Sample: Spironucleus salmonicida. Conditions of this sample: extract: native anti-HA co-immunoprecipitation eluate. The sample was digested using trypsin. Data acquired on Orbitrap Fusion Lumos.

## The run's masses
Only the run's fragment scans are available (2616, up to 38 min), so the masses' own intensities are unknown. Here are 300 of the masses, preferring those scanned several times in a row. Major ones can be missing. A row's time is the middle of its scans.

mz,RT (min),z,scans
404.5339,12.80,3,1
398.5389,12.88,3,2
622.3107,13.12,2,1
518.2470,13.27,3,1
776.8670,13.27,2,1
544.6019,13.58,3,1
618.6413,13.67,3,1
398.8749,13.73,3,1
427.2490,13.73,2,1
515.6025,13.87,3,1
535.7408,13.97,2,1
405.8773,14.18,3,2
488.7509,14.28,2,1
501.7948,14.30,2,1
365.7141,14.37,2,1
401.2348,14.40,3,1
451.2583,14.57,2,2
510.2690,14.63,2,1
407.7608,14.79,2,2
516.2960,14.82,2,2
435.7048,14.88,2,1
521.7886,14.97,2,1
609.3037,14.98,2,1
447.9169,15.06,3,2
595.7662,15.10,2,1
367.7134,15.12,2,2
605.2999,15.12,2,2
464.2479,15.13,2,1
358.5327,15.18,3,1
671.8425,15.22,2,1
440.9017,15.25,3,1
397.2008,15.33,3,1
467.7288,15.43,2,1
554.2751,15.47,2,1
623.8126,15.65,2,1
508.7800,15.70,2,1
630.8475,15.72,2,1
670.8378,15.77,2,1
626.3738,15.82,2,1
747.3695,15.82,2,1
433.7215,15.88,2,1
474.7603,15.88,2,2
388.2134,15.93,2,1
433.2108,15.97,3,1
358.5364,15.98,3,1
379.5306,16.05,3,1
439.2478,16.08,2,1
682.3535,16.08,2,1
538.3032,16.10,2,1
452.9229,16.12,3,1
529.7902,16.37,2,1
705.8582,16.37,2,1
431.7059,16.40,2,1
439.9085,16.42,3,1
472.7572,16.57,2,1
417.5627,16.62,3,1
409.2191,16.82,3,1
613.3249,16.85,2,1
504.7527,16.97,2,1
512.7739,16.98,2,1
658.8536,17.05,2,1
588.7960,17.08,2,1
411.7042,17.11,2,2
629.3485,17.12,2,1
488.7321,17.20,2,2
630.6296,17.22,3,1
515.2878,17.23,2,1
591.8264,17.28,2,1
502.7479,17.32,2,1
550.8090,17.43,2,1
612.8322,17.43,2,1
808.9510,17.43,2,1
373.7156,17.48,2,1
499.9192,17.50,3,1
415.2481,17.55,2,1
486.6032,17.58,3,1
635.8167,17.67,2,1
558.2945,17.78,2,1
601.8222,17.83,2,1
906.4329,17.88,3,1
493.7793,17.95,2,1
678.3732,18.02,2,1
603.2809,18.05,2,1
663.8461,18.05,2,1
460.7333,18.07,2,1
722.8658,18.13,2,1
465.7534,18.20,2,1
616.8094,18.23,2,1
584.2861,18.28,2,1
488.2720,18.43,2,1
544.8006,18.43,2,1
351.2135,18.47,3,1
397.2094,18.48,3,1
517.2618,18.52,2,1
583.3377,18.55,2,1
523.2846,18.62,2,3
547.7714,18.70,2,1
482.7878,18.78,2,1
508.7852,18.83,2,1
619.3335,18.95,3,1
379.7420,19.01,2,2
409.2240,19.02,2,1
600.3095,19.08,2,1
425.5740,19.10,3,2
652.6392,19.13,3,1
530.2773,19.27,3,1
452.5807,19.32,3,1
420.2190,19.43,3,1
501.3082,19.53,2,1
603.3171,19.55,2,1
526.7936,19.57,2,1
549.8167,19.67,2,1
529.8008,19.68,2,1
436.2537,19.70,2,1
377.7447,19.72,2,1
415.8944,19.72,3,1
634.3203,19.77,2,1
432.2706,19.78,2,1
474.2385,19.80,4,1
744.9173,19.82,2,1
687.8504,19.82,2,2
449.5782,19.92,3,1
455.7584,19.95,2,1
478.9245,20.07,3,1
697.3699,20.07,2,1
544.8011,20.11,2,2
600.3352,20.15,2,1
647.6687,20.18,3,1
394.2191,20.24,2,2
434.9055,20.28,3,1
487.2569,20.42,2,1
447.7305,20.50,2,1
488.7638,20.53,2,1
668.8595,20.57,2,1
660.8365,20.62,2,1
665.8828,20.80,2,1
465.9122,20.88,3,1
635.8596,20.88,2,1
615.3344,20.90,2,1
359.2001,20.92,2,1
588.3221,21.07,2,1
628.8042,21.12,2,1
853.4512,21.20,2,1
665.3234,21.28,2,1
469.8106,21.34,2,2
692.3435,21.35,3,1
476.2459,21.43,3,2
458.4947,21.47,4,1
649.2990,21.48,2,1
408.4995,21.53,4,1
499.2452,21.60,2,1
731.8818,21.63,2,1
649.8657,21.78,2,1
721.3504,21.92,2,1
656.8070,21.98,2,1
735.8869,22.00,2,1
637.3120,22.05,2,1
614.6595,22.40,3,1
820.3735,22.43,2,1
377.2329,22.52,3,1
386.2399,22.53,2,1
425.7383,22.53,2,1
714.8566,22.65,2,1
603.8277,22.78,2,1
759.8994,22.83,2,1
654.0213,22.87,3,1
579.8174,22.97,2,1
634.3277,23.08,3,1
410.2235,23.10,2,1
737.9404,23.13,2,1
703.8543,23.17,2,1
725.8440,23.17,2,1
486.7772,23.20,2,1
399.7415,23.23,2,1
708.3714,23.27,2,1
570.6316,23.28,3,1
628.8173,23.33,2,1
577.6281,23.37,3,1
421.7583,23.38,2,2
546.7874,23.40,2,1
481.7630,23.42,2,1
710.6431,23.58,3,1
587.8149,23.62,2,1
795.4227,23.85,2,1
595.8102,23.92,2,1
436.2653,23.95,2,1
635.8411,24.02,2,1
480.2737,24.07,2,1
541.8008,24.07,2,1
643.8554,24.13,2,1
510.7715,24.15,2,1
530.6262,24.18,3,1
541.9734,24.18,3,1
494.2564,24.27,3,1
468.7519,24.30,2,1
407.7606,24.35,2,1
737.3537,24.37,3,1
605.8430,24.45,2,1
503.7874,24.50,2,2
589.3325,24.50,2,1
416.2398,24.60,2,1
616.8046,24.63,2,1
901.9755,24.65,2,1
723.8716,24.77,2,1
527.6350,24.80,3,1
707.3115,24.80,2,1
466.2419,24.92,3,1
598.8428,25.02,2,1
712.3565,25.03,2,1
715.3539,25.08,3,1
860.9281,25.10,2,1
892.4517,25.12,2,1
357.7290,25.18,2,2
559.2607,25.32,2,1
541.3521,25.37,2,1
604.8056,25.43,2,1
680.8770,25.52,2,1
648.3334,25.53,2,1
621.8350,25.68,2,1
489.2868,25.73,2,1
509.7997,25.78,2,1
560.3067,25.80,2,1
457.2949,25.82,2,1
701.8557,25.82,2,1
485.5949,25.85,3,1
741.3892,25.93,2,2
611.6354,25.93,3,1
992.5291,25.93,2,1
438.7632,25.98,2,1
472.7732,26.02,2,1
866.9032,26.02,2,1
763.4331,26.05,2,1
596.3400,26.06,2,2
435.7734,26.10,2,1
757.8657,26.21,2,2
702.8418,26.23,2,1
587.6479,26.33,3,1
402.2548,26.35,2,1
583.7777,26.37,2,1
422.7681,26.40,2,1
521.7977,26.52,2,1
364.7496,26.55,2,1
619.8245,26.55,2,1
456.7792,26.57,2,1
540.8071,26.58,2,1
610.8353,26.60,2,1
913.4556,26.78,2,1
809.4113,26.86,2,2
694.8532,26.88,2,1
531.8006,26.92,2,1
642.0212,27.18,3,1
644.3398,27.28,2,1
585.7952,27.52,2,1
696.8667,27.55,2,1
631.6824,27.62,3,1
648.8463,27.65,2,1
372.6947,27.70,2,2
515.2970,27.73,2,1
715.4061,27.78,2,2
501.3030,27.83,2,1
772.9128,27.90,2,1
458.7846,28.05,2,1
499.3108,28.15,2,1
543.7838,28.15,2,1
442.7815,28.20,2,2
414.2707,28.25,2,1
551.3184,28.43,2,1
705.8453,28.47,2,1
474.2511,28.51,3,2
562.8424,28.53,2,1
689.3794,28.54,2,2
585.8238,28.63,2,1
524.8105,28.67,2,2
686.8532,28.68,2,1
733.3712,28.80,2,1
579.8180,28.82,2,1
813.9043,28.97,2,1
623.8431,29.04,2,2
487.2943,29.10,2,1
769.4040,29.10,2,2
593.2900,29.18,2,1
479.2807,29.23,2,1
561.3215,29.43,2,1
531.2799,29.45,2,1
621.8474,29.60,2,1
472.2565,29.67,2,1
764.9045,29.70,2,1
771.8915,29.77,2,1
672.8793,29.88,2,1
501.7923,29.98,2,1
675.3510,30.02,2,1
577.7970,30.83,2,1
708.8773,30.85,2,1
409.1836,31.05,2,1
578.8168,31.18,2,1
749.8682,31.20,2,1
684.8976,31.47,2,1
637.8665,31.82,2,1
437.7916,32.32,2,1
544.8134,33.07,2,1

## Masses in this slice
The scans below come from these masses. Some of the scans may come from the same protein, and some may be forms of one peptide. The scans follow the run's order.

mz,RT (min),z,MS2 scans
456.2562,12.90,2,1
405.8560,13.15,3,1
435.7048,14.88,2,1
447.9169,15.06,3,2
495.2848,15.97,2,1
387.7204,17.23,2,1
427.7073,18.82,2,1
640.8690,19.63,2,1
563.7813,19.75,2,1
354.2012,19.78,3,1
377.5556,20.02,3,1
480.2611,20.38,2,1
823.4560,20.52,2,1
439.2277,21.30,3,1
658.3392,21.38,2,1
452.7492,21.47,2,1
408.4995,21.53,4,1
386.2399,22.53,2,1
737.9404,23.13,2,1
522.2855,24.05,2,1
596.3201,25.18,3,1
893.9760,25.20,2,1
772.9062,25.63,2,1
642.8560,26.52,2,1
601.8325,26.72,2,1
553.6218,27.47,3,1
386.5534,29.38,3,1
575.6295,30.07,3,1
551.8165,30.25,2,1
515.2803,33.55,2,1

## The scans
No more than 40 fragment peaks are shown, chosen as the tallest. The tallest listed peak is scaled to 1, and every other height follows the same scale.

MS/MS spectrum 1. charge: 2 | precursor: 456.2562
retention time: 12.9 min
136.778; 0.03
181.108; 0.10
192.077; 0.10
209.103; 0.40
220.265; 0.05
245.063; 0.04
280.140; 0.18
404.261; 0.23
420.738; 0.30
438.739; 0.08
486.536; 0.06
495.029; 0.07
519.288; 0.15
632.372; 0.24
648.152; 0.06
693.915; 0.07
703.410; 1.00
Sequence: AHALDKTR (very strong)
From: Flagella associated protein (SS50377_18902, V6LAX1)
Explained peaks:
| m/z | ion |
|---|---|
| 181.108 | a2 |
| 209.103 | b2 |
| 280.140 | b3 |
| 404.261 | y3 |
| 420.738 | y7++ |
| 519.288 | y4 |
| 632.372 | y5 |
| 703.410 | y6 |

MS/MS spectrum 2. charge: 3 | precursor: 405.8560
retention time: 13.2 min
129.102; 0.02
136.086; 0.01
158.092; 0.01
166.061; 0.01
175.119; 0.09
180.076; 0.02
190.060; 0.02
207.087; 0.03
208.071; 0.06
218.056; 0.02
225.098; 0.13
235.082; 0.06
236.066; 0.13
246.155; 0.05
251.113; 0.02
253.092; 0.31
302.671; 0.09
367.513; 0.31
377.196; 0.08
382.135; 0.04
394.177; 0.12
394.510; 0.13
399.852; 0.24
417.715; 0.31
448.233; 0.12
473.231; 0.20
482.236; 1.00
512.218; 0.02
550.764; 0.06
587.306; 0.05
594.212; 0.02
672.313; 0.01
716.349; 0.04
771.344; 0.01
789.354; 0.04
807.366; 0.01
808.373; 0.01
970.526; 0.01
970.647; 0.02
Sequence: DHETERAMAR (very strong)
From: Flagella associated protein (SS50377_18902, V6LAX1)
Explained peaks:
| m/z | ion |
|---|---|
| 158.092 | y1-NH3 |
| 175.119 | y1 |
| 225.098 | a2 |
| 235.082 | b2-H2O |
| 246.155 | y2 |
| 253.092 | b2 |
| 302.671 | y5++ |
| 367.513 | y9+++ |
| 377.196 | y3 |
| 382.135 | b3 |
| 399.852 | parent-H2O+++ |
| 417.715 | y7++ |
| 448.233 | y4 |
| 473.231 | y8-H2O++ |
| 482.236 | y8++ |
| 512.218 | b9-H2O++ |
| 550.764 | y9++ |
| 587.306 | y5-NH3 |
| 594.212 | b5-H2O |
| 716.349 | y6-NH3 |

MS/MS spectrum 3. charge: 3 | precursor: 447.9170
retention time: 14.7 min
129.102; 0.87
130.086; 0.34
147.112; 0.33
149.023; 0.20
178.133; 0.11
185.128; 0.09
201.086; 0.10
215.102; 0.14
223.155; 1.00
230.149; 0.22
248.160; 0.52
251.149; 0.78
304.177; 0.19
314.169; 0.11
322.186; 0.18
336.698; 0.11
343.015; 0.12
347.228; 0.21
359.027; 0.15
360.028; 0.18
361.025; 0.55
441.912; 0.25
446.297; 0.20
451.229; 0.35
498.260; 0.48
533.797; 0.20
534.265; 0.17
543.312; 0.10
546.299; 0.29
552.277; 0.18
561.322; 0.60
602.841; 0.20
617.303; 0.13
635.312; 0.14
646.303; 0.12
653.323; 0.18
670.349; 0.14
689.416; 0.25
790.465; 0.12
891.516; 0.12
Sequence: HIAETTKDVVTK (very strong)
From: Flagella associated protein (SS50377_18902, V6LAX1)
Explained peaks:
| m/z | ion |
|---|---|
| 129.102 | y1-H2O |
| 130.086 | y1-NH3 |
| 147.112 | y1 |
| 185.128 | int(IA) |
| 201.086 | int(AE) |
| 215.102 | int(DV) |
| 223.155 | a2 |
| 230.149 | y2-H2O |
| 248.160 | y2 |
| 251.149 | b2 |
| 304.177 | b3-H2O |
| 314.169 | int(IAE) |
| 322.186 | b3 |
| 336.698 | y6-NH3++ |
| 347.228 | y3 |
| 441.912 | parent-H2O+++ |
| 446.297 | y4 |
| 451.229 | b4 |
| 498.260 | b9++ |
| 534.265 | b5-H2O |
| 543.312 | y5-H2O |
| 546.299 | y10++ |
| 552.277 | b5 |
| 561.322 | y5 |
| 602.841 | y11++ |
| 635.312 | b6-H2O |
| 653.323 | b6 |
| 689.416 | y6 |
| 790.465 | y7 |
| 891.516 | y8 |

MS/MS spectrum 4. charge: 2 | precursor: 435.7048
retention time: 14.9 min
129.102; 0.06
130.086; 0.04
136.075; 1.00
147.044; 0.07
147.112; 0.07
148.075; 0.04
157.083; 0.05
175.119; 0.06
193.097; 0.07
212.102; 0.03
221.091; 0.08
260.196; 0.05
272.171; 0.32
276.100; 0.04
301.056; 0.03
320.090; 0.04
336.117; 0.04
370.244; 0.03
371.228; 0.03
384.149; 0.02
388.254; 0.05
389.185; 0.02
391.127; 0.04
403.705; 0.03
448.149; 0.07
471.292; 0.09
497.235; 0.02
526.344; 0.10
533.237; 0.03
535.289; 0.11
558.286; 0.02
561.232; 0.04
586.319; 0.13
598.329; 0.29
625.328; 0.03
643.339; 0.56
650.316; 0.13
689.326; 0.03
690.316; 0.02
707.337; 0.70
Sequence: YGDM[+15.9949]QLK (very strong)
From: Flagella associated protein (SS50377_18902, V6LAX1)
Explained peaks:
| m/z | ion |
|---|---|
| 129.102 | y1-H2O |
| 130.086 | y1-NH3 |
| 136.075 | imm Y |
| 147.112 | y1 |
| 193.097 | a2 |
| 221.091 | b2 |
| 260.196 | y2 |
| 276.100 | int(M[+15.9949]Q) |
| 320.090 | int(GDM[+15.9949]) |
| 336.117 | b3 |
| 370.244 | y3-H2O |
| 371.228 | y3-NH3 |
| 388.254 | y3 |
| 389.185 | int(M[+15.9949]QL) |
| 391.127 | int(DM[+15.9949]Q) |
| 403.705 | parent-CH4SO++ |
| 448.149 | int(GDM[+15.9949]Q) |
| 471.292 | y4-CH4SO |
| 535.289 | y4 |
| 586.319 | y5-CH4SO |
| 643.339 | y6-CH4SO |
| 650.316 | y5 |
| 689.326 | y6-H2O |
| 690.316 | y6-NH3 |
| 707.337 | y6 |

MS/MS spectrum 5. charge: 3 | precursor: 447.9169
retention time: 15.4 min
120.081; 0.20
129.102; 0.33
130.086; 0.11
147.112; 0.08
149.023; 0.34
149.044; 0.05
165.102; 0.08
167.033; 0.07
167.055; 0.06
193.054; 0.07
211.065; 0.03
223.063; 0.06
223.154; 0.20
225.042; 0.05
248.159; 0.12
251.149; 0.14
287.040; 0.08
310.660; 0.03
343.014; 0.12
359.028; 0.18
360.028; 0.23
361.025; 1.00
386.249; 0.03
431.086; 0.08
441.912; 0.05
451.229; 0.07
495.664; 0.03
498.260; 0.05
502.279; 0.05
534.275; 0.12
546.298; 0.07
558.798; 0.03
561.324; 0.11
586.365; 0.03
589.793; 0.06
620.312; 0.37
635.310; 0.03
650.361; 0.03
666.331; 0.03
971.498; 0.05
The same precursor as scan 3. Recurring here: scan 3's b2, b4, b9++, y1, y2, y5 and y10++.
Sequence: HIAETTKDVVTK (very strong)
From: Flagella associated protein (SS50377_18902, V6LAX1)
Explained peaks:
| m/z | ion |
|---|---|
| 129.102 | y1-H2O |
| 130.086 | y1-NH3 |
| 147.112 | y1 |
| 223.154 | a2 |
| 248.159 | y2 |
| 251.149 | b2 |
| 441.912 | parent-H2O+++ |
| 451.229 | b4 |
| 498.260 | b9++ |
| 546.298 | y10++ |
| 561.324 | y5 |
| 635.310 | b6-H2O |

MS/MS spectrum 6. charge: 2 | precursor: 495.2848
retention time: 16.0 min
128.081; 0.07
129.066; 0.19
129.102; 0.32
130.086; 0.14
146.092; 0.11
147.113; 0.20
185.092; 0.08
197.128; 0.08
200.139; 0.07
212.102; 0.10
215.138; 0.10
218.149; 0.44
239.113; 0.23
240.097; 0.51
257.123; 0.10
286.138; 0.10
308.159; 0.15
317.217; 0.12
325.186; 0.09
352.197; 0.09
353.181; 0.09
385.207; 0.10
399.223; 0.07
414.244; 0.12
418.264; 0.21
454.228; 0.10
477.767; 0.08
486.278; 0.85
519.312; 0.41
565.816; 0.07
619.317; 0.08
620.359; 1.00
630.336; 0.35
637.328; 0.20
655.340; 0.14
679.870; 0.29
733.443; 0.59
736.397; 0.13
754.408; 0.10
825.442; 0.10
Sequence: QQITTTVAK (very strong)
From: non-specific serine/threonine protein kinase (SS50377_15859, V6LKR1)
Explained peaks:
| m/z | ion |
|---|---|
| 129.102 | y1-H2O |
| 130.086 | y1-NH3 |
| 147.113 | y1 |
| 197.128 | int(IT-H2O) |
| 200.139 | y2-H2O |
| 215.138 | int(IT) |
| 218.149 | y2 |
| 239.113 | b2-H2O |
| 240.097 | b2-NH3 |
| 257.123 | b2 |
| 317.217 | y3 |
| 352.197 | b3-H2O |
| 353.181 | b3-NH3 |
| 418.264 | y4 |
| 454.228 | b4-NH3 |
| 486.278 | parent-H2O++ |
| 519.312 | y5 |
| 620.359 | y6 |
| 655.340 | b6-H2O |
| 733.443 | y7 |
| 754.408 | b7-H2O |
| 825.442 | b8-H2O |

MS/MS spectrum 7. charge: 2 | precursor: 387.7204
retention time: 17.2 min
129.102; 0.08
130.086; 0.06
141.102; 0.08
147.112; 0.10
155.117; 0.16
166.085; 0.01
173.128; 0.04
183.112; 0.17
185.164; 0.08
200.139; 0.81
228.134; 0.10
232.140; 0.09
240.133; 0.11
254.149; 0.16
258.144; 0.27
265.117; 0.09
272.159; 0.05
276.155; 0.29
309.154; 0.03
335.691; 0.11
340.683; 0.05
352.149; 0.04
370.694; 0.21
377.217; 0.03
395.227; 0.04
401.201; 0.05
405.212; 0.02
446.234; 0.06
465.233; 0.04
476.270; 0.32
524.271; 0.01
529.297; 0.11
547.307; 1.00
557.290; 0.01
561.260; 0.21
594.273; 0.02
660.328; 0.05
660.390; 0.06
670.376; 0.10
Sequence: NIASIEK (strong)
From: Flagella associated protein (SS50377_18902, V6LAX1)
Explained peaks:
| m/z | ion |
|---|---|
| 129.102 | y1-H2O |
| 130.086 | y1-NH3 |
| 147.112 | y1 |
| 200.139 | a2 |
| 228.134 | b2 |
| 254.149 | int(IAS-H2O) |
| 258.144 | y2-H2O |
| 272.159 | int(IAS) |
| 276.155 | y2 |
| 401.201 | int(ASIE) |
| 476.270 | y4 |
| 529.297 | y5-H2O |
| 547.307 | y5 |
| 660.390 | y6 |

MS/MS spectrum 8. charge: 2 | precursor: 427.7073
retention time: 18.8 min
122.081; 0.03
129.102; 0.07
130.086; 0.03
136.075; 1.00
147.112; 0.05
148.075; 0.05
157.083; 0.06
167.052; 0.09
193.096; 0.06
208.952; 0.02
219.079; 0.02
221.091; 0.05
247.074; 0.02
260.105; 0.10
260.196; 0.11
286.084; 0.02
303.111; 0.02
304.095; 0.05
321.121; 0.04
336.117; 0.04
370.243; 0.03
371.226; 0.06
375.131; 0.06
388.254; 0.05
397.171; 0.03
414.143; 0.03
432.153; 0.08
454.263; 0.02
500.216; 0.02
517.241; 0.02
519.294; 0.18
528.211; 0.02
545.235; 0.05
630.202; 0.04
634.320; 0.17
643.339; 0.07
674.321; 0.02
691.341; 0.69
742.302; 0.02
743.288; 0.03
Relative to scan 4, this peptide measures about 16.00 Da lighter. Recurring here: that scan's b2, b3, y1, y2 and y3. Shifted by that mass: scan 4's y4 to 519.294, y5 to 634.320, y6 to 691.341.
Sequence: YGDMQLK (very strong)
From: Flagella associated protein (SS50377_18902, V6LAX1)
Explained peaks:
| m/z | ion |
|---|---|
| 129.102 | y1-H2O |
| 130.086 | y1-NH3 |
| 136.075 | imm Y |
| 147.112 | y1 |
| 193.096 | a2 |
| 219.079 | int(DM-CO) |
| 221.091 | b2 |
| 247.074 | int(DM) |
| 260.105 | int(MQ) |
| 260.196 | y2 |
| 304.095 | int(GDM) |
| 336.117 | b3 |
| 370.243 | y3-H2O |
| 371.226 | y3-NH3 |
| 375.131 | int(DMQ) |
| 388.254 | y3 |
| 432.153 | int(GDMQ) |
| 519.294 | y4 |
| 634.320 | y5 |
| 674.321 | y6-NH3 |
| 691.341 | y6 |

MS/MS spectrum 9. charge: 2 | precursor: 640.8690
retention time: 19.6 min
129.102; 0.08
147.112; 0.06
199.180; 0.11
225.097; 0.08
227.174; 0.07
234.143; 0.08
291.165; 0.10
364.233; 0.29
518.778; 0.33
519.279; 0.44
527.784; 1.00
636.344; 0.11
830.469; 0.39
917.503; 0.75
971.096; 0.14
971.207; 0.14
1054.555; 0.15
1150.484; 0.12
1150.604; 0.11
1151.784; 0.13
Sequence: LIHSGQLLQGSK (very strong)
From: Ubiquitin (SS50377_19132, V6LAD8)
Explained peaks:
| m/z | ion |
|---|---|
| 129.102 | y1-H2O |
| 147.112 | y1 |
| 199.180 | a2 |
| 225.097 | int(HS) |
| 227.174 | b2 |
| 234.143 | y2 |
| 291.165 | y3 |
| 364.233 | b3 |
| 518.778 | y10-H2O++ |
| 527.784 | y10++ |
| 636.344 | b6 |
| 830.469 | y8 |
| 917.503 | y9 |
| 1054.555 | y10 |

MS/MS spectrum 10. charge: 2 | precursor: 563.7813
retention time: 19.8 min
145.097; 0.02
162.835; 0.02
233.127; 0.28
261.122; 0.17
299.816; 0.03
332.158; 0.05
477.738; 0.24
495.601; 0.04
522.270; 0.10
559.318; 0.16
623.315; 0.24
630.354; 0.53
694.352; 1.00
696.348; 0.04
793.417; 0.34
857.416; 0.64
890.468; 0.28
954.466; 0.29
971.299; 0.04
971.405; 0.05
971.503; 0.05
Sequence: TAPYATLM[+15.9949]SR (very strong)
From: Flagella associated protein (SS50377_18902, V6LAX1)
Explained peaks:
| m/z | ion |
|---|---|
| 145.097 | a2 |
| 233.127 | int(PY-CO) |
| 261.122 | int(PY) |
| 332.158 | int(APY) |
| 477.738 | y8++ |
| 522.270 | y4 |
| 559.318 | y5-CH4SO |
| 623.315 | y5 |
| 630.354 | y6-CH4SO |
| 694.352 | y6 |
| 793.417 | y7-CH4SO |
| 857.416 | y7 |
| 890.468 | y8-CH4SO |
| 954.466 | y8 |

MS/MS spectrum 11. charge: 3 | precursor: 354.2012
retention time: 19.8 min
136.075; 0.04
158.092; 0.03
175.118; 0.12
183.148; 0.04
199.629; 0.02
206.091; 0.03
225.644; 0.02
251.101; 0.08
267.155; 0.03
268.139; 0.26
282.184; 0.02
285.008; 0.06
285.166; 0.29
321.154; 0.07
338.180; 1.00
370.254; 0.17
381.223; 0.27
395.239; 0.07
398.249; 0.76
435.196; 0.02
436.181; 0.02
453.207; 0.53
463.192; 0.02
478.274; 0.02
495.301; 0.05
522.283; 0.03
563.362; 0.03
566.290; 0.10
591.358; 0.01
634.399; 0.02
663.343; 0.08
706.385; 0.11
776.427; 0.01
Sequence: QRIPIDYR (very strong)
From: Flagella associated protein (SS50377_18902, V6LAX1)
Explained peaks:
| m/z | ion |
|---|---|
| 136.075 | imm Y |
| 158.092 | y1-NH3 |
| 175.118 | y1 |
| 199.629 | b3++ |
| 267.155 | b2-H2O |
| 268.139 | b2-NH3 |
| 285.166 | b2 |
| 321.154 | y2-NH3 |
| 338.180 | y2 |
| 370.254 | a3 |
| 381.223 | b3-NH3 |
| 398.249 | b3 |
| 435.196 | y3-H2O |
| 436.181 | y3-NH3 |
| 453.207 | y3 |
| 478.274 | b4-NH3 |
| 495.301 | b4 |
| 566.290 | y4 |
| 591.358 | b5-NH3 |
| 663.343 | y5 |
| 706.385 | b6-NH3 |
| 776.427 | y6 |

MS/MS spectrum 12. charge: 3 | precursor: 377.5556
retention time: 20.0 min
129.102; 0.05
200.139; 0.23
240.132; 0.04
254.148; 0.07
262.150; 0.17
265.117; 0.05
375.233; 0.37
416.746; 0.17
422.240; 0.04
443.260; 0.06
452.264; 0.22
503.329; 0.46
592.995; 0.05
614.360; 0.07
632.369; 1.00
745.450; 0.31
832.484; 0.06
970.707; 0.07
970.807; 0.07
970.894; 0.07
Against scan 7, the neutral mass is about 356.22 Da heavier. Moved by the same mass: that scan's y1 to 503.329 (y4 here), y2 to 632.369 (y5 here), y4 to 832.484 (y7 here).
Sequence: NIASIEKISR (very strong)
From: Flagella associated protein (SS50377_18902, V6LAX1)
Explained peaks:
| m/z | ion |
|---|---|
| 200.139 | a2 |
| 262.150 | y2 |
| 375.233 | y3 |
| 416.746 | y7++ |
| 443.260 | y8-H2O++ |
| 452.264 | y8++ |
| 503.329 | y4 |
| 614.360 | y5-H2O |
| 632.369 | y5 |
| 745.450 | y6 |
| 832.484 | y7 |

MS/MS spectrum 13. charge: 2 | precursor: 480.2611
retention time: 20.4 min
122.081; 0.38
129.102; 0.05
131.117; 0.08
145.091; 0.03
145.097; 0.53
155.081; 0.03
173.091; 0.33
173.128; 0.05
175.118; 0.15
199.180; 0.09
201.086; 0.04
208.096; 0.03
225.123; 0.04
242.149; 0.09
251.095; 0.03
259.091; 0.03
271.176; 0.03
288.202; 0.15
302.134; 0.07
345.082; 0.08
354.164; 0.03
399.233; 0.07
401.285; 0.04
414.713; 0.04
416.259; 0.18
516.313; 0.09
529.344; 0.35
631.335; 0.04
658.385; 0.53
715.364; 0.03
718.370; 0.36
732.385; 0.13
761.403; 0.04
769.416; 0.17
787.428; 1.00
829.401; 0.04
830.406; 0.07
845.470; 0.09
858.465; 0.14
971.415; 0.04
Sequence: TAEELQLR (very strong)
From: Ubiquitin (SS50377_19132, V6LAD8)
Explained peaks:
| m/z | ion |
|---|---|
| 145.097 | a2 |
| 155.081 | b2-H2O |
| 173.091 | b2 |
| 175.118 | y1 |
| 201.086 | int(AE) |
| 242.149 | int(LQ) |
| 259.091 | int(EE) |
| 271.176 | y2-NH3 |
| 288.202 | y2 |
| 302.134 | b3 |
| 399.233 | y3-NH3 |
| 416.259 | y3 |
| 529.344 | y4 |
| 658.385 | y5 |
| 769.416 | y6-H2O |
| 787.428 | y6 |
| 858.465 | y7 |

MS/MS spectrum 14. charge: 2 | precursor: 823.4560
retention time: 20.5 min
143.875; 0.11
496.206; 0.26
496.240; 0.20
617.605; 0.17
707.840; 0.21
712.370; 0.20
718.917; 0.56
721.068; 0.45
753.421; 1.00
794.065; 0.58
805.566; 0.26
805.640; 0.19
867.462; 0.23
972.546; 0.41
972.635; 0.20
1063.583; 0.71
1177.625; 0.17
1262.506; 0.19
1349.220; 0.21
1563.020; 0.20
Sequence: AAVVQNPVNPPQNAVK (strong)
From: non-specific serine/threonine protein kinase (SS50377_10254, V6M7J4)
Explained peaks:
| m/z | ion |
|---|---|
| 753.421 | y7 |
| 867.462 | y8 |
| 1063.583 | y10 |
| 1177.625 | y11 |

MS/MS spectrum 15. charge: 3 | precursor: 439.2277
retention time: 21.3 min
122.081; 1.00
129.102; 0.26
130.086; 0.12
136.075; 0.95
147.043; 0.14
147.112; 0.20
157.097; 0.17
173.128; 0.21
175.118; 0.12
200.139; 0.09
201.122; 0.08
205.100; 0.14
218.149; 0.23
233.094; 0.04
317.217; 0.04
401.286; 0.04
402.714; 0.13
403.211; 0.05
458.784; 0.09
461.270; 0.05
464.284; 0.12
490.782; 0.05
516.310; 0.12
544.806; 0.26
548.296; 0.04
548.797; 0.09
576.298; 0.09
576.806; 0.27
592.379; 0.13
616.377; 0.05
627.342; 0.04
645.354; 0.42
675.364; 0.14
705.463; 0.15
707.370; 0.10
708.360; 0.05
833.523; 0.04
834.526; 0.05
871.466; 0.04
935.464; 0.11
Compared with scan 4, the neutral mass is about 445.27 Da heavier. The peaks in common include that scan's y1. Moved by the same mass: scan 4's y2 to 705.463 (y6 here), y3 to 833.523 (y7 here).
Sequence: YGDM[+15.9949]QLKFVAK (very strong)
From: Flagella associated protein (SS50377_18902, V6LAX1)
Explained peaks:
| m/z | ion |
|---|---|
| 129.102 | y1-H2O |
| 130.086 | y1-NH3 |
| 136.075 | imm Y |
| 147.112 | y1 |
| 200.139 | y2-H2O |
| 201.122 | y2-NH3 |
| 218.149 | y2 |
| 317.217 | y3 |
| 458.784 | y8-CH4SO++ |
| 464.284 | y4 |
| 490.782 | y8++ |
| 544.806 | y10-CH4SO++ |
| 548.296 | y9++ |
| 576.806 | y10++ |
| 592.379 | y5 |
| 705.463 | y6 |
| 833.523 | y7 |
| 834.526 | y7 M+1 |
| 935.464 | b8-CH4SO |

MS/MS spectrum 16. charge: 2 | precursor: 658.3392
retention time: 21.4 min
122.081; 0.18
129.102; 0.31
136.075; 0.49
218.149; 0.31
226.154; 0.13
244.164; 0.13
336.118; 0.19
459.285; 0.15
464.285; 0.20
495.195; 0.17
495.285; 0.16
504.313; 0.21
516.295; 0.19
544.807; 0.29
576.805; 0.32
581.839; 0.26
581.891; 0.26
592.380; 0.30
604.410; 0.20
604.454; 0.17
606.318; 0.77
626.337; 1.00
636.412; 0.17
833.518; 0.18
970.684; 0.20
The same neutral mass as scan 15, in a different charge state and at about the same time. The peaks in common include scan 15's y2, y4, y5, y7 and y10++.
Sequence: YGDM[+15.9949]QLKFVAK (very strong)
From: Flagella associated protein (SS50377_18902, V6LAX1)
Explained peaks:
| m/z | ion |
|---|---|
| 129.102 | y1-H2O |
| 136.075 | imm Y |
| 218.149 | y2 |
| 336.118 | b3 |
| 464.285 | y4 |
| 544.807 | y10-CH4SO++ |
| 576.805 | y10++ |
| 592.380 | y5 |
| 626.337 | parent-CH4SO++ |
| 833.518 | y7 |

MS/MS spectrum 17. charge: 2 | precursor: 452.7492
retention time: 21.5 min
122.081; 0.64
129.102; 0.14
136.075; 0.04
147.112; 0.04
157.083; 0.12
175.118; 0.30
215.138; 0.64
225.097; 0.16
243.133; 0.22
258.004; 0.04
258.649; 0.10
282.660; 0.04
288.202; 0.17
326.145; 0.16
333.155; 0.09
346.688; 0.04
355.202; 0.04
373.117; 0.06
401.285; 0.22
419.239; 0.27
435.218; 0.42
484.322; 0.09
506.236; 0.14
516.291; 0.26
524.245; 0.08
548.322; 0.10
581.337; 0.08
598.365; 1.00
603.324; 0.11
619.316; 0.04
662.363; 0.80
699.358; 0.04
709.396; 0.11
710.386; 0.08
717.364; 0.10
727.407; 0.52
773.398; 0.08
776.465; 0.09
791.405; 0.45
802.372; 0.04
Sequence: LENM[+15.9949]LLR (very strong)
From: non-specific serine/threonine protein kinase (SS50377_15859, V6LKR1)
Explained peaks:
| m/z | ion |
|---|---|
| 175.118 | y1 |
| 215.138 | a2 |
| 243.133 | b2 |
| 288.202 | y2 |
| 401.285 | y3 |
| 484.322 | y4-CH4SO |
| 548.322 | y4 |
| 598.365 | y5-CH4SO |
| 662.363 | y5 |
| 727.407 | y6-CH4SO |
| 773.398 | y6-H2O |
| 791.405 | y6 |
Probably co-isolated: SHTPTINSPPFR, charge 3, m/z 451.90; its peaks: b2 225.097, b3 326.145, y3 419.239, y4 516.291, b5 524.245, y5 603.324, y6 717.364

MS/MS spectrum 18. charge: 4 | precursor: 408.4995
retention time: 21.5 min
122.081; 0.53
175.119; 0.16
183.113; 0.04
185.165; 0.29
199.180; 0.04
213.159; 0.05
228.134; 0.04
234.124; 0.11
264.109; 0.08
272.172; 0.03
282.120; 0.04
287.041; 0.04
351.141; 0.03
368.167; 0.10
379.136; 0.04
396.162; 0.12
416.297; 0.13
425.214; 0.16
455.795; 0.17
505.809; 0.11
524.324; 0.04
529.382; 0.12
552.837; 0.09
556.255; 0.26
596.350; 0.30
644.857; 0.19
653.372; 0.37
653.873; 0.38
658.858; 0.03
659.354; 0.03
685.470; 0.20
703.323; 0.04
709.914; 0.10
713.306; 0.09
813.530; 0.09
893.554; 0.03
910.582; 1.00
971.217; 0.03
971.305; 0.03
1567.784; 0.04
Sequence: VILNSGHPQGVILKR (very strong)
From: Flagella associated protein (SS50377_18902, V6LAX1)
Explained peaks:
| m/z | ion |
|---|---|
| 175.119 | y1 |
| 185.165 | a2 |
| 213.159 | b2 |
| 228.134 | int(LN) |
| 264.109 | int(SGH-H2O) |
| 282.120 | int(SGH) |
| 396.162 | int(NSGH) |
| 416.297 | y3 |
| 455.795 | y8++ |
| 524.324 | y9++ |
| 529.382 | y4 |
| 552.837 | y10++ |
| 596.350 | y11++ |
| 644.857 | y12-NH3++ |
| 653.372 | y12++ |
| 653.873 | y12++ M+1 |
| 685.470 | y6 |
| 709.914 | y13++ |
| 813.530 | y7 |
| 893.554 | y8-NH3 |
| 910.582 | y8 |

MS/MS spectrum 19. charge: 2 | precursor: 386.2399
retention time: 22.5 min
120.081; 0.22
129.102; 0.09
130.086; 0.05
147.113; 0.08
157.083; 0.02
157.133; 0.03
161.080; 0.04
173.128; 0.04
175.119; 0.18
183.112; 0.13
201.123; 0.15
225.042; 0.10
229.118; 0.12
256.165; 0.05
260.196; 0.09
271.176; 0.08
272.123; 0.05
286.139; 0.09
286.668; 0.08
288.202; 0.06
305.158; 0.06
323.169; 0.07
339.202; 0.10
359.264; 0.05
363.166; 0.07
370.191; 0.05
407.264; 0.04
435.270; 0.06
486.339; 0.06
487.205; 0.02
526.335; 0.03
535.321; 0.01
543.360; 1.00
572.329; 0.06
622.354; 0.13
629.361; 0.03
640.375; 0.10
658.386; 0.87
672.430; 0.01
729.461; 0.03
Sequence: LDGVVLR (very strong)
From: Flagella associated protein (SS50377_18902, V6LAX1)
Explained peaks:
| m/z | ion |
|---|---|
| 175.119 | y1 |
| 201.123 | a2 |
| 229.118 | b2 |
| 256.165 | int(GVV) |
| 271.176 | y2-NH3 |
| 272.123 | int(DGV) |
| 286.139 | b3 |
| 288.202 | y2 |
| 486.339 | y4 |
| 526.335 | y5-NH3 |
| 543.360 | y5 |
| 640.375 | y6-H2O |
| 658.386 | y6 |

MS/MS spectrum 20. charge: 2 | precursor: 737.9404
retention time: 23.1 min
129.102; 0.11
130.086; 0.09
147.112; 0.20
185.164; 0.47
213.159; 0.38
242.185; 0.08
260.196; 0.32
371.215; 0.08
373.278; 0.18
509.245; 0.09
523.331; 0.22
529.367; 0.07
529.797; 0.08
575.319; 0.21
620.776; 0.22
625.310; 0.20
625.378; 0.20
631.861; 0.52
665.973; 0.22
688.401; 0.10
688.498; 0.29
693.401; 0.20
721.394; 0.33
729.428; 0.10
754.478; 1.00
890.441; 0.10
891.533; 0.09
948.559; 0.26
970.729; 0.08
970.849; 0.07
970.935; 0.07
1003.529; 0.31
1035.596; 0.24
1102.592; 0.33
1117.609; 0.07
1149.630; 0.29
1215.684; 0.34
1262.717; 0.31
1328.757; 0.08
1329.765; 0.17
Relative to scan 18, this peptide measures about 156.10 Da lighter. Shared peaks include that scan's b2. Moved by the same mass, divided by the ion's charge: scan 18's y3 to 260.196 (y2 here), y4 to 373.278 (y3 here), y6 to 529.367 (y5 here), y8 to 754.478 (y7 here), y12++ to 575.319 (y11++ here).
Sequence: VILNSGHPQGVILK (very strong)
From: Flagella associated protein (SS50377_18902, V6LAX1)
Explained peaks:
| m/z | ion |
|---|---|
| 129.102 | y1-H2O |
| 130.086 | y1-NH3 |
| 147.112 | y1 |
| 185.164 | a2 |
| 213.159 | b2 |
| 242.185 | y2-H2O |
| 260.196 | y2 |
| 373.278 | y3 |
| 529.367 | y5 |
| 575.319 | y11++ |
| 631.861 | y12++ |
| 688.401 | y13++ |
| 693.401 | a7 |
| 721.394 | b7 |
| 729.428 | parent-NH3++ |
| 754.478 | y7 |
| 891.533 | y8 |
| 948.559 | y9 |
| 1003.529 | b10 |
| 1035.596 | y10 |
| 1102.592 | b11 |
| 1149.630 | y11 |
| 1215.684 | b12 |
| 1262.717 | y12 |
| 1328.757 | b13 |

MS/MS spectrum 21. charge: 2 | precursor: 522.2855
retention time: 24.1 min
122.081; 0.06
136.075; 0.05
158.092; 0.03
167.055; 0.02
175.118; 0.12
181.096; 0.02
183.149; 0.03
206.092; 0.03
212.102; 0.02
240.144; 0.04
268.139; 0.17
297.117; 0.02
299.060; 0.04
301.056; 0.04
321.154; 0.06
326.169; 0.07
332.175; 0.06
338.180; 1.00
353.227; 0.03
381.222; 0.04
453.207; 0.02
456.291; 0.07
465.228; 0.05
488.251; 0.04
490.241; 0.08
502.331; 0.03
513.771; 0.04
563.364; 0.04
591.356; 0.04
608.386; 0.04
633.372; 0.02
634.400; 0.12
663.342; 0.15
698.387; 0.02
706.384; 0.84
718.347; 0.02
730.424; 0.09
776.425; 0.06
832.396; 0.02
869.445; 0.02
Relative to scan 11, this peptide measures about 17.03 Da lighter. Shared peaks include that scan's y1, y2, y3, y5 and y6. Moved by the same mass: scan 11's b2 to 268.139, b3 to 381.222.
Sequence: [-17.0265]-QRIPIDYR (very strong)
From: Flagella associated protein (SS50377_18902, V6LAX1)
Explained peaks:
| m/z | ion |
|---|---|
| 136.075 | imm Y |
| 158.092 | y1-NH3 |
| 175.118 | y1 |
| 240.144 | a2 |
| 268.139 | b2 |
| 321.154 | y2-NH3 |
| 326.169 | int(PID) |
| 332.175 | y5++ |
| 338.180 | y2 |
| 353.227 | a3 |
| 381.222 | b3 |
| 453.207 | y3 |
| 513.771 | parent-NH3++ |
| 563.364 | a5 |
| 591.356 | b5 |
| 663.342 | y5 |
| 706.384 | b6 |
| 776.425 | y6 |
| 869.445 | b7 |

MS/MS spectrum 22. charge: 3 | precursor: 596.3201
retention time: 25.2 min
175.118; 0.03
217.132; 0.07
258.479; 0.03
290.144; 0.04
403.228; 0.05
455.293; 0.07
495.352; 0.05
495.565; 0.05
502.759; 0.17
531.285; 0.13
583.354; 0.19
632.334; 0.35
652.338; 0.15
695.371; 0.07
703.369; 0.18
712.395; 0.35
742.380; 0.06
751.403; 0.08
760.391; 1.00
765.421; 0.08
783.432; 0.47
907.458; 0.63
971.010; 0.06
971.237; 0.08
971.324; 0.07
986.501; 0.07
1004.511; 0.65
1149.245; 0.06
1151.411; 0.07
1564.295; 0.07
Sequence: KNLVQEAPFGATQLDR (very strong)
From: Flagella associated protein (SS50377_18902, V6LAX1)
Explained peaks:
| m/z | ion |
|---|---|
| 175.118 | y1 |
| 290.144 | y2 |
| 403.228 | y3 |
| 455.293 | b4 |
| 502.759 | y9++ |
| 531.285 | y4 |
| 583.354 | b5 |
| 632.334 | y5 |
| 695.371 | b6-NH3 |
| 703.369 | y6 |
| 712.395 | b6 |
| 742.380 | y7-H2O |
| 760.391 | y7 |
| 765.421 | b7-H2O |
| 783.432 | b7 |
| 907.458 | y8 |
| 986.501 | y9-H2O |
| 1004.511 | y9 |

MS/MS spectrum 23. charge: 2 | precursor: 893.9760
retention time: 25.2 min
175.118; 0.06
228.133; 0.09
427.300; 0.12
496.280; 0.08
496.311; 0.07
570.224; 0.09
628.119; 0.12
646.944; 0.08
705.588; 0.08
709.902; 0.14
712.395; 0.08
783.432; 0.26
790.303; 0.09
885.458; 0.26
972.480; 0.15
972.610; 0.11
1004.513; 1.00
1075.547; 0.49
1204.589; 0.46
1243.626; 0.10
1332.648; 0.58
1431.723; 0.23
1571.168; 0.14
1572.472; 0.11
Same neutral mass as scan 22, in a different charge state and at about the same time. Shared peaks include that scan's b6, b7, y1 and y9.
Sequence: KNLVQEAPFGATQLDR (strong)
From: Flagella associated protein (SS50377_18902, V6LAX1)
Explained peaks:
| m/z | ion |
|---|---|
| 175.118 | y1 |
| 228.133 | int(NL) |
| 712.395 | b6 |
| 783.432 | b7 |
| 885.458 | parent-NH3++ |
| 1004.513 | y9 |
| 1075.547 | y10 |
| 1204.589 | y11 |
| 1332.648 | y12 |
| 1431.723 | y13 |

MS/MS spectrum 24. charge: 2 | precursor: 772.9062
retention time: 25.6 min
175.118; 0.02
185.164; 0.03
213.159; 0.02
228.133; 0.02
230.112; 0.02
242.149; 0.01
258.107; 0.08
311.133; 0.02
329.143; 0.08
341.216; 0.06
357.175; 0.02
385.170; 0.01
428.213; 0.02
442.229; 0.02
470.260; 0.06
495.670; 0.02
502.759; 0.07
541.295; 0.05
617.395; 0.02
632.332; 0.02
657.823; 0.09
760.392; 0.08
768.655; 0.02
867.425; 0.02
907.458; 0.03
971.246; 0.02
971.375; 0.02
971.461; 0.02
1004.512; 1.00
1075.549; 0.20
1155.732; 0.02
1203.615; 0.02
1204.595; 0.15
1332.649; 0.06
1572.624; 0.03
Compared with scan 23, the neutral mass is about 242.14 Da lighter. Shared peaks include that scan's y1, y9, y10, y11 and y12. Moved by the same mass: scan 23's b6 to 470.260 (b4 here), b7 to 541.295 (b5 here).
Sequence: LVQEAPFGATQLDR (very strong)
From: Flagella associated protein (SS50377_18902, V6LAX1)
Explained peaks:
| m/z | ion |
|---|---|
| 175.118 | y1 |
| 185.164 | a2 |
| 213.159 | b2 |
| 228.133 | int(VQ) |
| 230.112 | int(TQ) |
| 242.149 | int(QL) |
| 258.107 | int(QE) |
| 311.133 | int(QEA-H2O) |
| 329.143 | int(QEA) |
| 341.216 | b3 |
| 357.175 | int(VQE) |
| 428.213 | int(VQEA) |
| 470.260 | b4 |
| 502.759 | y9++ |
| 541.295 | b5 |
| 632.332 | y5 |
| 657.823 | y12-H2O++ |
| 760.392 | y7 |
| 907.458 | y8 |
| 1004.512 | y9 |
| 1075.549 | y10 |
| 1204.595 | y11 |
| 1332.649 | y12 |

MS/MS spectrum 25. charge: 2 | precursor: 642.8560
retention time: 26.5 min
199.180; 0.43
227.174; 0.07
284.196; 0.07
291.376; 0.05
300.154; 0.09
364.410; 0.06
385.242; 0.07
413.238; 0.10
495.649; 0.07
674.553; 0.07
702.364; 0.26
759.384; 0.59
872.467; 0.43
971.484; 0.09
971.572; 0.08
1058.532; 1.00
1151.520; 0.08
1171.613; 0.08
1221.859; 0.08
Sequence: ILGELGPSELEK (very strong)
From: Uncharacterized protein (SS50377_16944, V6LFG3)
Explained peaks:
| m/z | ion |
|---|---|
| 199.180 | a2 |
| 227.174 | b2 |
| 284.196 | b3 |
| 300.154 | int(LGE) |
| 385.242 | a4 |
| 413.238 | b4 |
| 702.364 | y6 |
| 759.384 | y7 |
| 872.467 | y8 |
| 1058.532 | y10 |
| 1171.613 | y11 |

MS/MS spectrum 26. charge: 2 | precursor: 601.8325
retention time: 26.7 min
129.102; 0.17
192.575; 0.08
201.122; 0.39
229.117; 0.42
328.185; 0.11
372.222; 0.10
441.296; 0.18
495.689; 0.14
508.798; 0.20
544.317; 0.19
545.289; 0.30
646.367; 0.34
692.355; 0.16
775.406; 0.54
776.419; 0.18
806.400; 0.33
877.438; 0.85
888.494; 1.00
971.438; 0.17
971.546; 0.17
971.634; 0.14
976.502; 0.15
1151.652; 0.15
Sequence: DAKLENMLLR (strong)
From: non-specific serine/threonine protein kinase (SS50377_15859, V6LKR1)
Explained peaks:
| m/z | ion |
|---|---|
| 508.798 | y8++ |
| 544.317 | y9++ |
| 646.367 | y5 |
| 775.406 | y6 |
| 888.494 | y7 |

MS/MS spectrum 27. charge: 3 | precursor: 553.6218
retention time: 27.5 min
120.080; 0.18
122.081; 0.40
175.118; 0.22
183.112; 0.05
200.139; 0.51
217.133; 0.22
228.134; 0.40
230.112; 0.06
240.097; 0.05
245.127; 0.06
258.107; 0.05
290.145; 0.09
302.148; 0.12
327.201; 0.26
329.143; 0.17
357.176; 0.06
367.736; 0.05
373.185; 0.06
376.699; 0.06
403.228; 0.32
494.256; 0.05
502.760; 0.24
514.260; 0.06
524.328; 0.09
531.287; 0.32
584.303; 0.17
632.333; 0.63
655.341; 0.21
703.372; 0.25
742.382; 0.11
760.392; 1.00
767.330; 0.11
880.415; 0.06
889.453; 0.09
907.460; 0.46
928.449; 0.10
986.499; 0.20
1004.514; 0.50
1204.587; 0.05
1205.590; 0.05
Compared with scan 24, the neutral mass is about 114.05 Da heavier. The peaks in common include that scan's y1, y5, y7, y8, y9, y9++ and y11. Shifted by that mass: scan 24's b2 to 327.201 (b3 here), b4 to 584.303 (b5 here), b5 to 655.341 (b6 here).
Sequence: NLVQEAPFGATQLDR (very strong)
From: Flagella associated protein (SS50377_18902, V6LAX1)
Explained peaks:
| m/z | ion |
|---|---|
| 120.080 | imm F |
| 175.118 | y1 |
| 200.139 | a2 |
| 217.133 | int(PF-CO) |
| 228.134 | b2 |
| 230.112 | int(TQ) |
| 240.097 | int(QE-H2O) |
| 245.127 | int(PF) |
| 258.107 | int(QE) |
| 290.145 | y2 |
| 302.148 | int(PFG) |
| 327.201 | b3 |
| 329.143 | int(QEA) |
| 357.176 | int(VQE) |
| 373.185 | int(APFG) |
| 403.228 | y3 |
| 502.760 | y9++ |
| 514.260 | y4-NH3 |
| 531.287 | y4 |
| 584.303 | b5 |
| 632.333 | y5 |
| 655.341 | b6 |
| 703.372 | y6 |
| 742.382 | y7-H2O |
| 760.392 | y7 |
| 889.453 | y8-H2O |
| 907.460 | y8 |
| 986.499 | y9-H2O |
| 1004.514 | y9 |
| 1204.587 | y11 |
| 1205.590 | y11 M+1 |

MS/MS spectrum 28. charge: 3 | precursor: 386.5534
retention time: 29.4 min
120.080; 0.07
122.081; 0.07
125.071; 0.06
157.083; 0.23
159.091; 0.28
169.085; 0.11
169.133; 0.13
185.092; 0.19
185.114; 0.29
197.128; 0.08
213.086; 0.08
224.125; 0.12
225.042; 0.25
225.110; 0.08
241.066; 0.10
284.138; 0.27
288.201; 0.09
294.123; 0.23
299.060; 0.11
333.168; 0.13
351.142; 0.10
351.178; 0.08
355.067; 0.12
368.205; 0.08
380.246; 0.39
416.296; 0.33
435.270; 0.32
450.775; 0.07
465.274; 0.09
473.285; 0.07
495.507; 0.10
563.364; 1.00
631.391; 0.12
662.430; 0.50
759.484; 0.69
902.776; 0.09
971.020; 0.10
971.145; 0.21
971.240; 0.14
Sequence: DPWPVFLRK (very strong)
From: Flagella associated protein (SS50377_18902, V6LAX1)
Explained peaks:
| m/z | ion |
|---|---|
| 120.080 | imm F |
| 159.091 | imm W |
| 169.133 | int(PV-CO) |
| 185.092 | a2 |
| 197.128 | int(PV) |
| 213.086 | b2 |
| 284.138 | int(PW) |
| 380.246 | y6++ |
| 416.296 | y3 |
| 473.285 | y7++ |
| 563.364 | y4 |
| 662.430 | y5 |
| 759.484 | y6 |

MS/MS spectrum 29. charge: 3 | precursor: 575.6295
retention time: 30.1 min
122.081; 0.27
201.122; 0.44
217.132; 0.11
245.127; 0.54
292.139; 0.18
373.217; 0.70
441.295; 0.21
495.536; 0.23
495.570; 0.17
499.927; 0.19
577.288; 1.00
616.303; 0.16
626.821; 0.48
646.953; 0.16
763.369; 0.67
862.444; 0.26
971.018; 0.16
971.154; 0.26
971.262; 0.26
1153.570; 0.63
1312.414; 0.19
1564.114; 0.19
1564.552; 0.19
Sequence: DIPFVPGHVFQDPTR (strong)
From: Flagella associated protein (SS50377_18902, V6LAX1)
Explained peaks:
| m/z | ion |
|---|---|
| 201.122 | a2 |
| 217.132 | int(PF-CO) |
| 245.127 | int(PF) |
| 292.139 | int(PGH) |
| 373.217 | y3 |
| 577.288 | y10++ |
| 616.303 | y5 |
| 626.821 | y11++ |
| 763.369 | y6 |
| 862.444 | y7 |
| 1153.570 | y10 |

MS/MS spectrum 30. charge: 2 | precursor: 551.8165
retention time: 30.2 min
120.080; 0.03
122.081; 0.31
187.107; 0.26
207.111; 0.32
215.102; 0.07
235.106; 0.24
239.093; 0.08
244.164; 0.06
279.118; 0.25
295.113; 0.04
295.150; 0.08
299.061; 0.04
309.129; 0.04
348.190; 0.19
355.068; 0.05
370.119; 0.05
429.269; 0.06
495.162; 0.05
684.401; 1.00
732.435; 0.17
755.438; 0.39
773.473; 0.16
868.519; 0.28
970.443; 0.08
Sequence: SFLAPLVAER (strong)
From: Uncharacterized protein (SS50377_16944, V6LFG3)
Explained peaks:
| m/z | ion |
|---|---|
| 120.080 | imm F |
| 207.111 | a2 |
| 235.106 | b2 |
| 348.190 | b3 |
| 684.401 | y6 |
| 755.438 | y7 |
| 868.519 | y8 |

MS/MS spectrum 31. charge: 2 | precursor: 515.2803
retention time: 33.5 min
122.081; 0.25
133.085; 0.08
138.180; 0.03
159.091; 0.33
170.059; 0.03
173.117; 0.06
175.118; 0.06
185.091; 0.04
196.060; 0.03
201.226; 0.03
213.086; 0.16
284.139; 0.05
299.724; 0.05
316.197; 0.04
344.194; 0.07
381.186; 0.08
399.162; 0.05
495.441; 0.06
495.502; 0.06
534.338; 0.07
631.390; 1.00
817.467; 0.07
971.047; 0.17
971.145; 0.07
Against scan 28, the neutral mass is about 128.09 Da lighter. Recurring here: scan 28's b2. Moved by the same mass, divided by the ion's charge: scan 28's y5 to 534.338 (y4 here), y6 to 631.390 (y5 here), y6++ to 316.197 (y5++ here).
Sequence: DPWPVFLR (very strong)
From: Flagella associated protein (SS50377_18902, V6LAX1)
Explained peaks:
| m/z | ion |
|---|---|
| 159.091 | imm W |
| 175.118 | y1 |
| 185.091 | a2 |
| 213.086 | b2 |
| 284.139 | int(PW) |
| 316.197 | y5++ |
| 344.194 | int(PVF) |
| 399.162 | b3 |
| 534.338 | y4 |
| 631.390 | y5 |
| 817.467 | y6 |

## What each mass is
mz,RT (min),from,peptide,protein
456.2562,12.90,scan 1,AHALDKTR,Flagella associated protein (V6LAX1)
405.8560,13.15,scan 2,DHETERAMAR,Flagella associated protein (V6LAX1)
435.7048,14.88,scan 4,YGDM[+15.9949]QLK,Flagella associated protein (V6LAX1)
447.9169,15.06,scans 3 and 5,HIAETTKDVVTK,Flagella associated protein (V6LAX1)
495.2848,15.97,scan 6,QQITTTVAK,non-specific serine/threonine protein kinase (V6LKR1)
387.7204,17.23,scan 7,NIASIEK,Flagella associated protein (V6LAX1)
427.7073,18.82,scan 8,YGDMQLK,Flagella associated protein (V6LAX1)
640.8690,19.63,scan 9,LIHSGQLLQGSK,Ubiquitin (V6LAD8)
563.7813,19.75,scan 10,TAPYATLM[+15.9949]SR,Flagella associated protein (V6LAX1)
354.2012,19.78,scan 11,QRIPIDYR,Flagella associated protein (V6LAX1)
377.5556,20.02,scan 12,NIASIEKISR,Flagella associated protein (V6LAX1)
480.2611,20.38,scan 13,TAEELQLR,Ubiquitin (V6LAD8)
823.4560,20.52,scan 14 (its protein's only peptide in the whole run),AAVVQNPVNPPQNAVK,non-specific serine/threonine protein kinase (V6M7J4) (rests on one peptide)
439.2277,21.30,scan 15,YGDM[+15.9949]QLKFVAK,Flagella associated protein (V6LAX1)
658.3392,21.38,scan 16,YGDM[+15.9949]QLKFVAK,Flagella associated protein (V6LAX1)
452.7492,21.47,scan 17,LENM[+15.9949]LLR,non-specific serine/threonine protein kinase (V6LKR1)
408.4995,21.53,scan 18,VILNSGHPQGVILKR,Flagella associated protein (V6LAX1)
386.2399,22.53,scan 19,LDGVVLR,Flagella associated protein (V6LAX1)
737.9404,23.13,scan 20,VILNSGHPQGVILK,Flagella associated protein (V6LAX1)
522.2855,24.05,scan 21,[-17.0265]-QRIPIDYR,Flagella associated protein (V6LAX1)
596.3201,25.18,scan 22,KNLVQEAPFGATQLDR,Flagella associated protein (V6LAX1)
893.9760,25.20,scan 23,KNLVQEAPFGATQLDR,Flagella associated protein (V6LAX1)
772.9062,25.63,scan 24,LVQEAPFGATQLDR,Flagella associated protein (V6LAX1)
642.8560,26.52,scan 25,ILGELGPSELEK,Uncharacterized protein (V6LFG3)
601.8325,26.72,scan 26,DAKLENMLLR,non-specific serine/threonine protein kinase (V6LKR1)
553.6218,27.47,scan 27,NLVQEAPFGATQLDR,Flagella associated protein (V6LAX1)
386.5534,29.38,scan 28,DPWPVFLRK,Flagella associated protein (V6LAX1)
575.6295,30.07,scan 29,DIPFVPGHVFQDPTR,Flagella associated protein (V6LAX1)
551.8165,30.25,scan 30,SFLAPLVAER,Uncharacterized protein (V6LFG3)
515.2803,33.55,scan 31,DPWPVFLR,Flagella associated protein (V6LAX1)

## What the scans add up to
- Scans 1, 2, 3, 4, 5, 7, 8, 10, 11, 12, 15, 16, 18, 19, 20, 21, 22, 23, 24, 27, 28, 29 and 31: 18 peptides of Flagella associated protein (SS50377_18902, V6LAX1). These scans cover residues 7-21, 27-34, 97-132, 144-150, 189-211, 278-289, 350-358, 443-452 and 494-504 of its 649 residues.
- Scans 6, 17 and 26: 3 peptides of non-specific serine/threonine protein kinase (SS50377_15859, V6LKR1). These scans cover residues 17-25 and 167-176 of its 737 residues.
- Scans 9 and 13: 2 peptides of Ubiquitin (SS50377_19132, V6LAD8). These scans cover residues 43-62 of its 76 residues.
- Scans 25 and 30: 2 peptides of Uncharacterized protein (SS50377_16944, V6LFG3). These scans cover residues 347-356 and 686-697 of its 712 residues.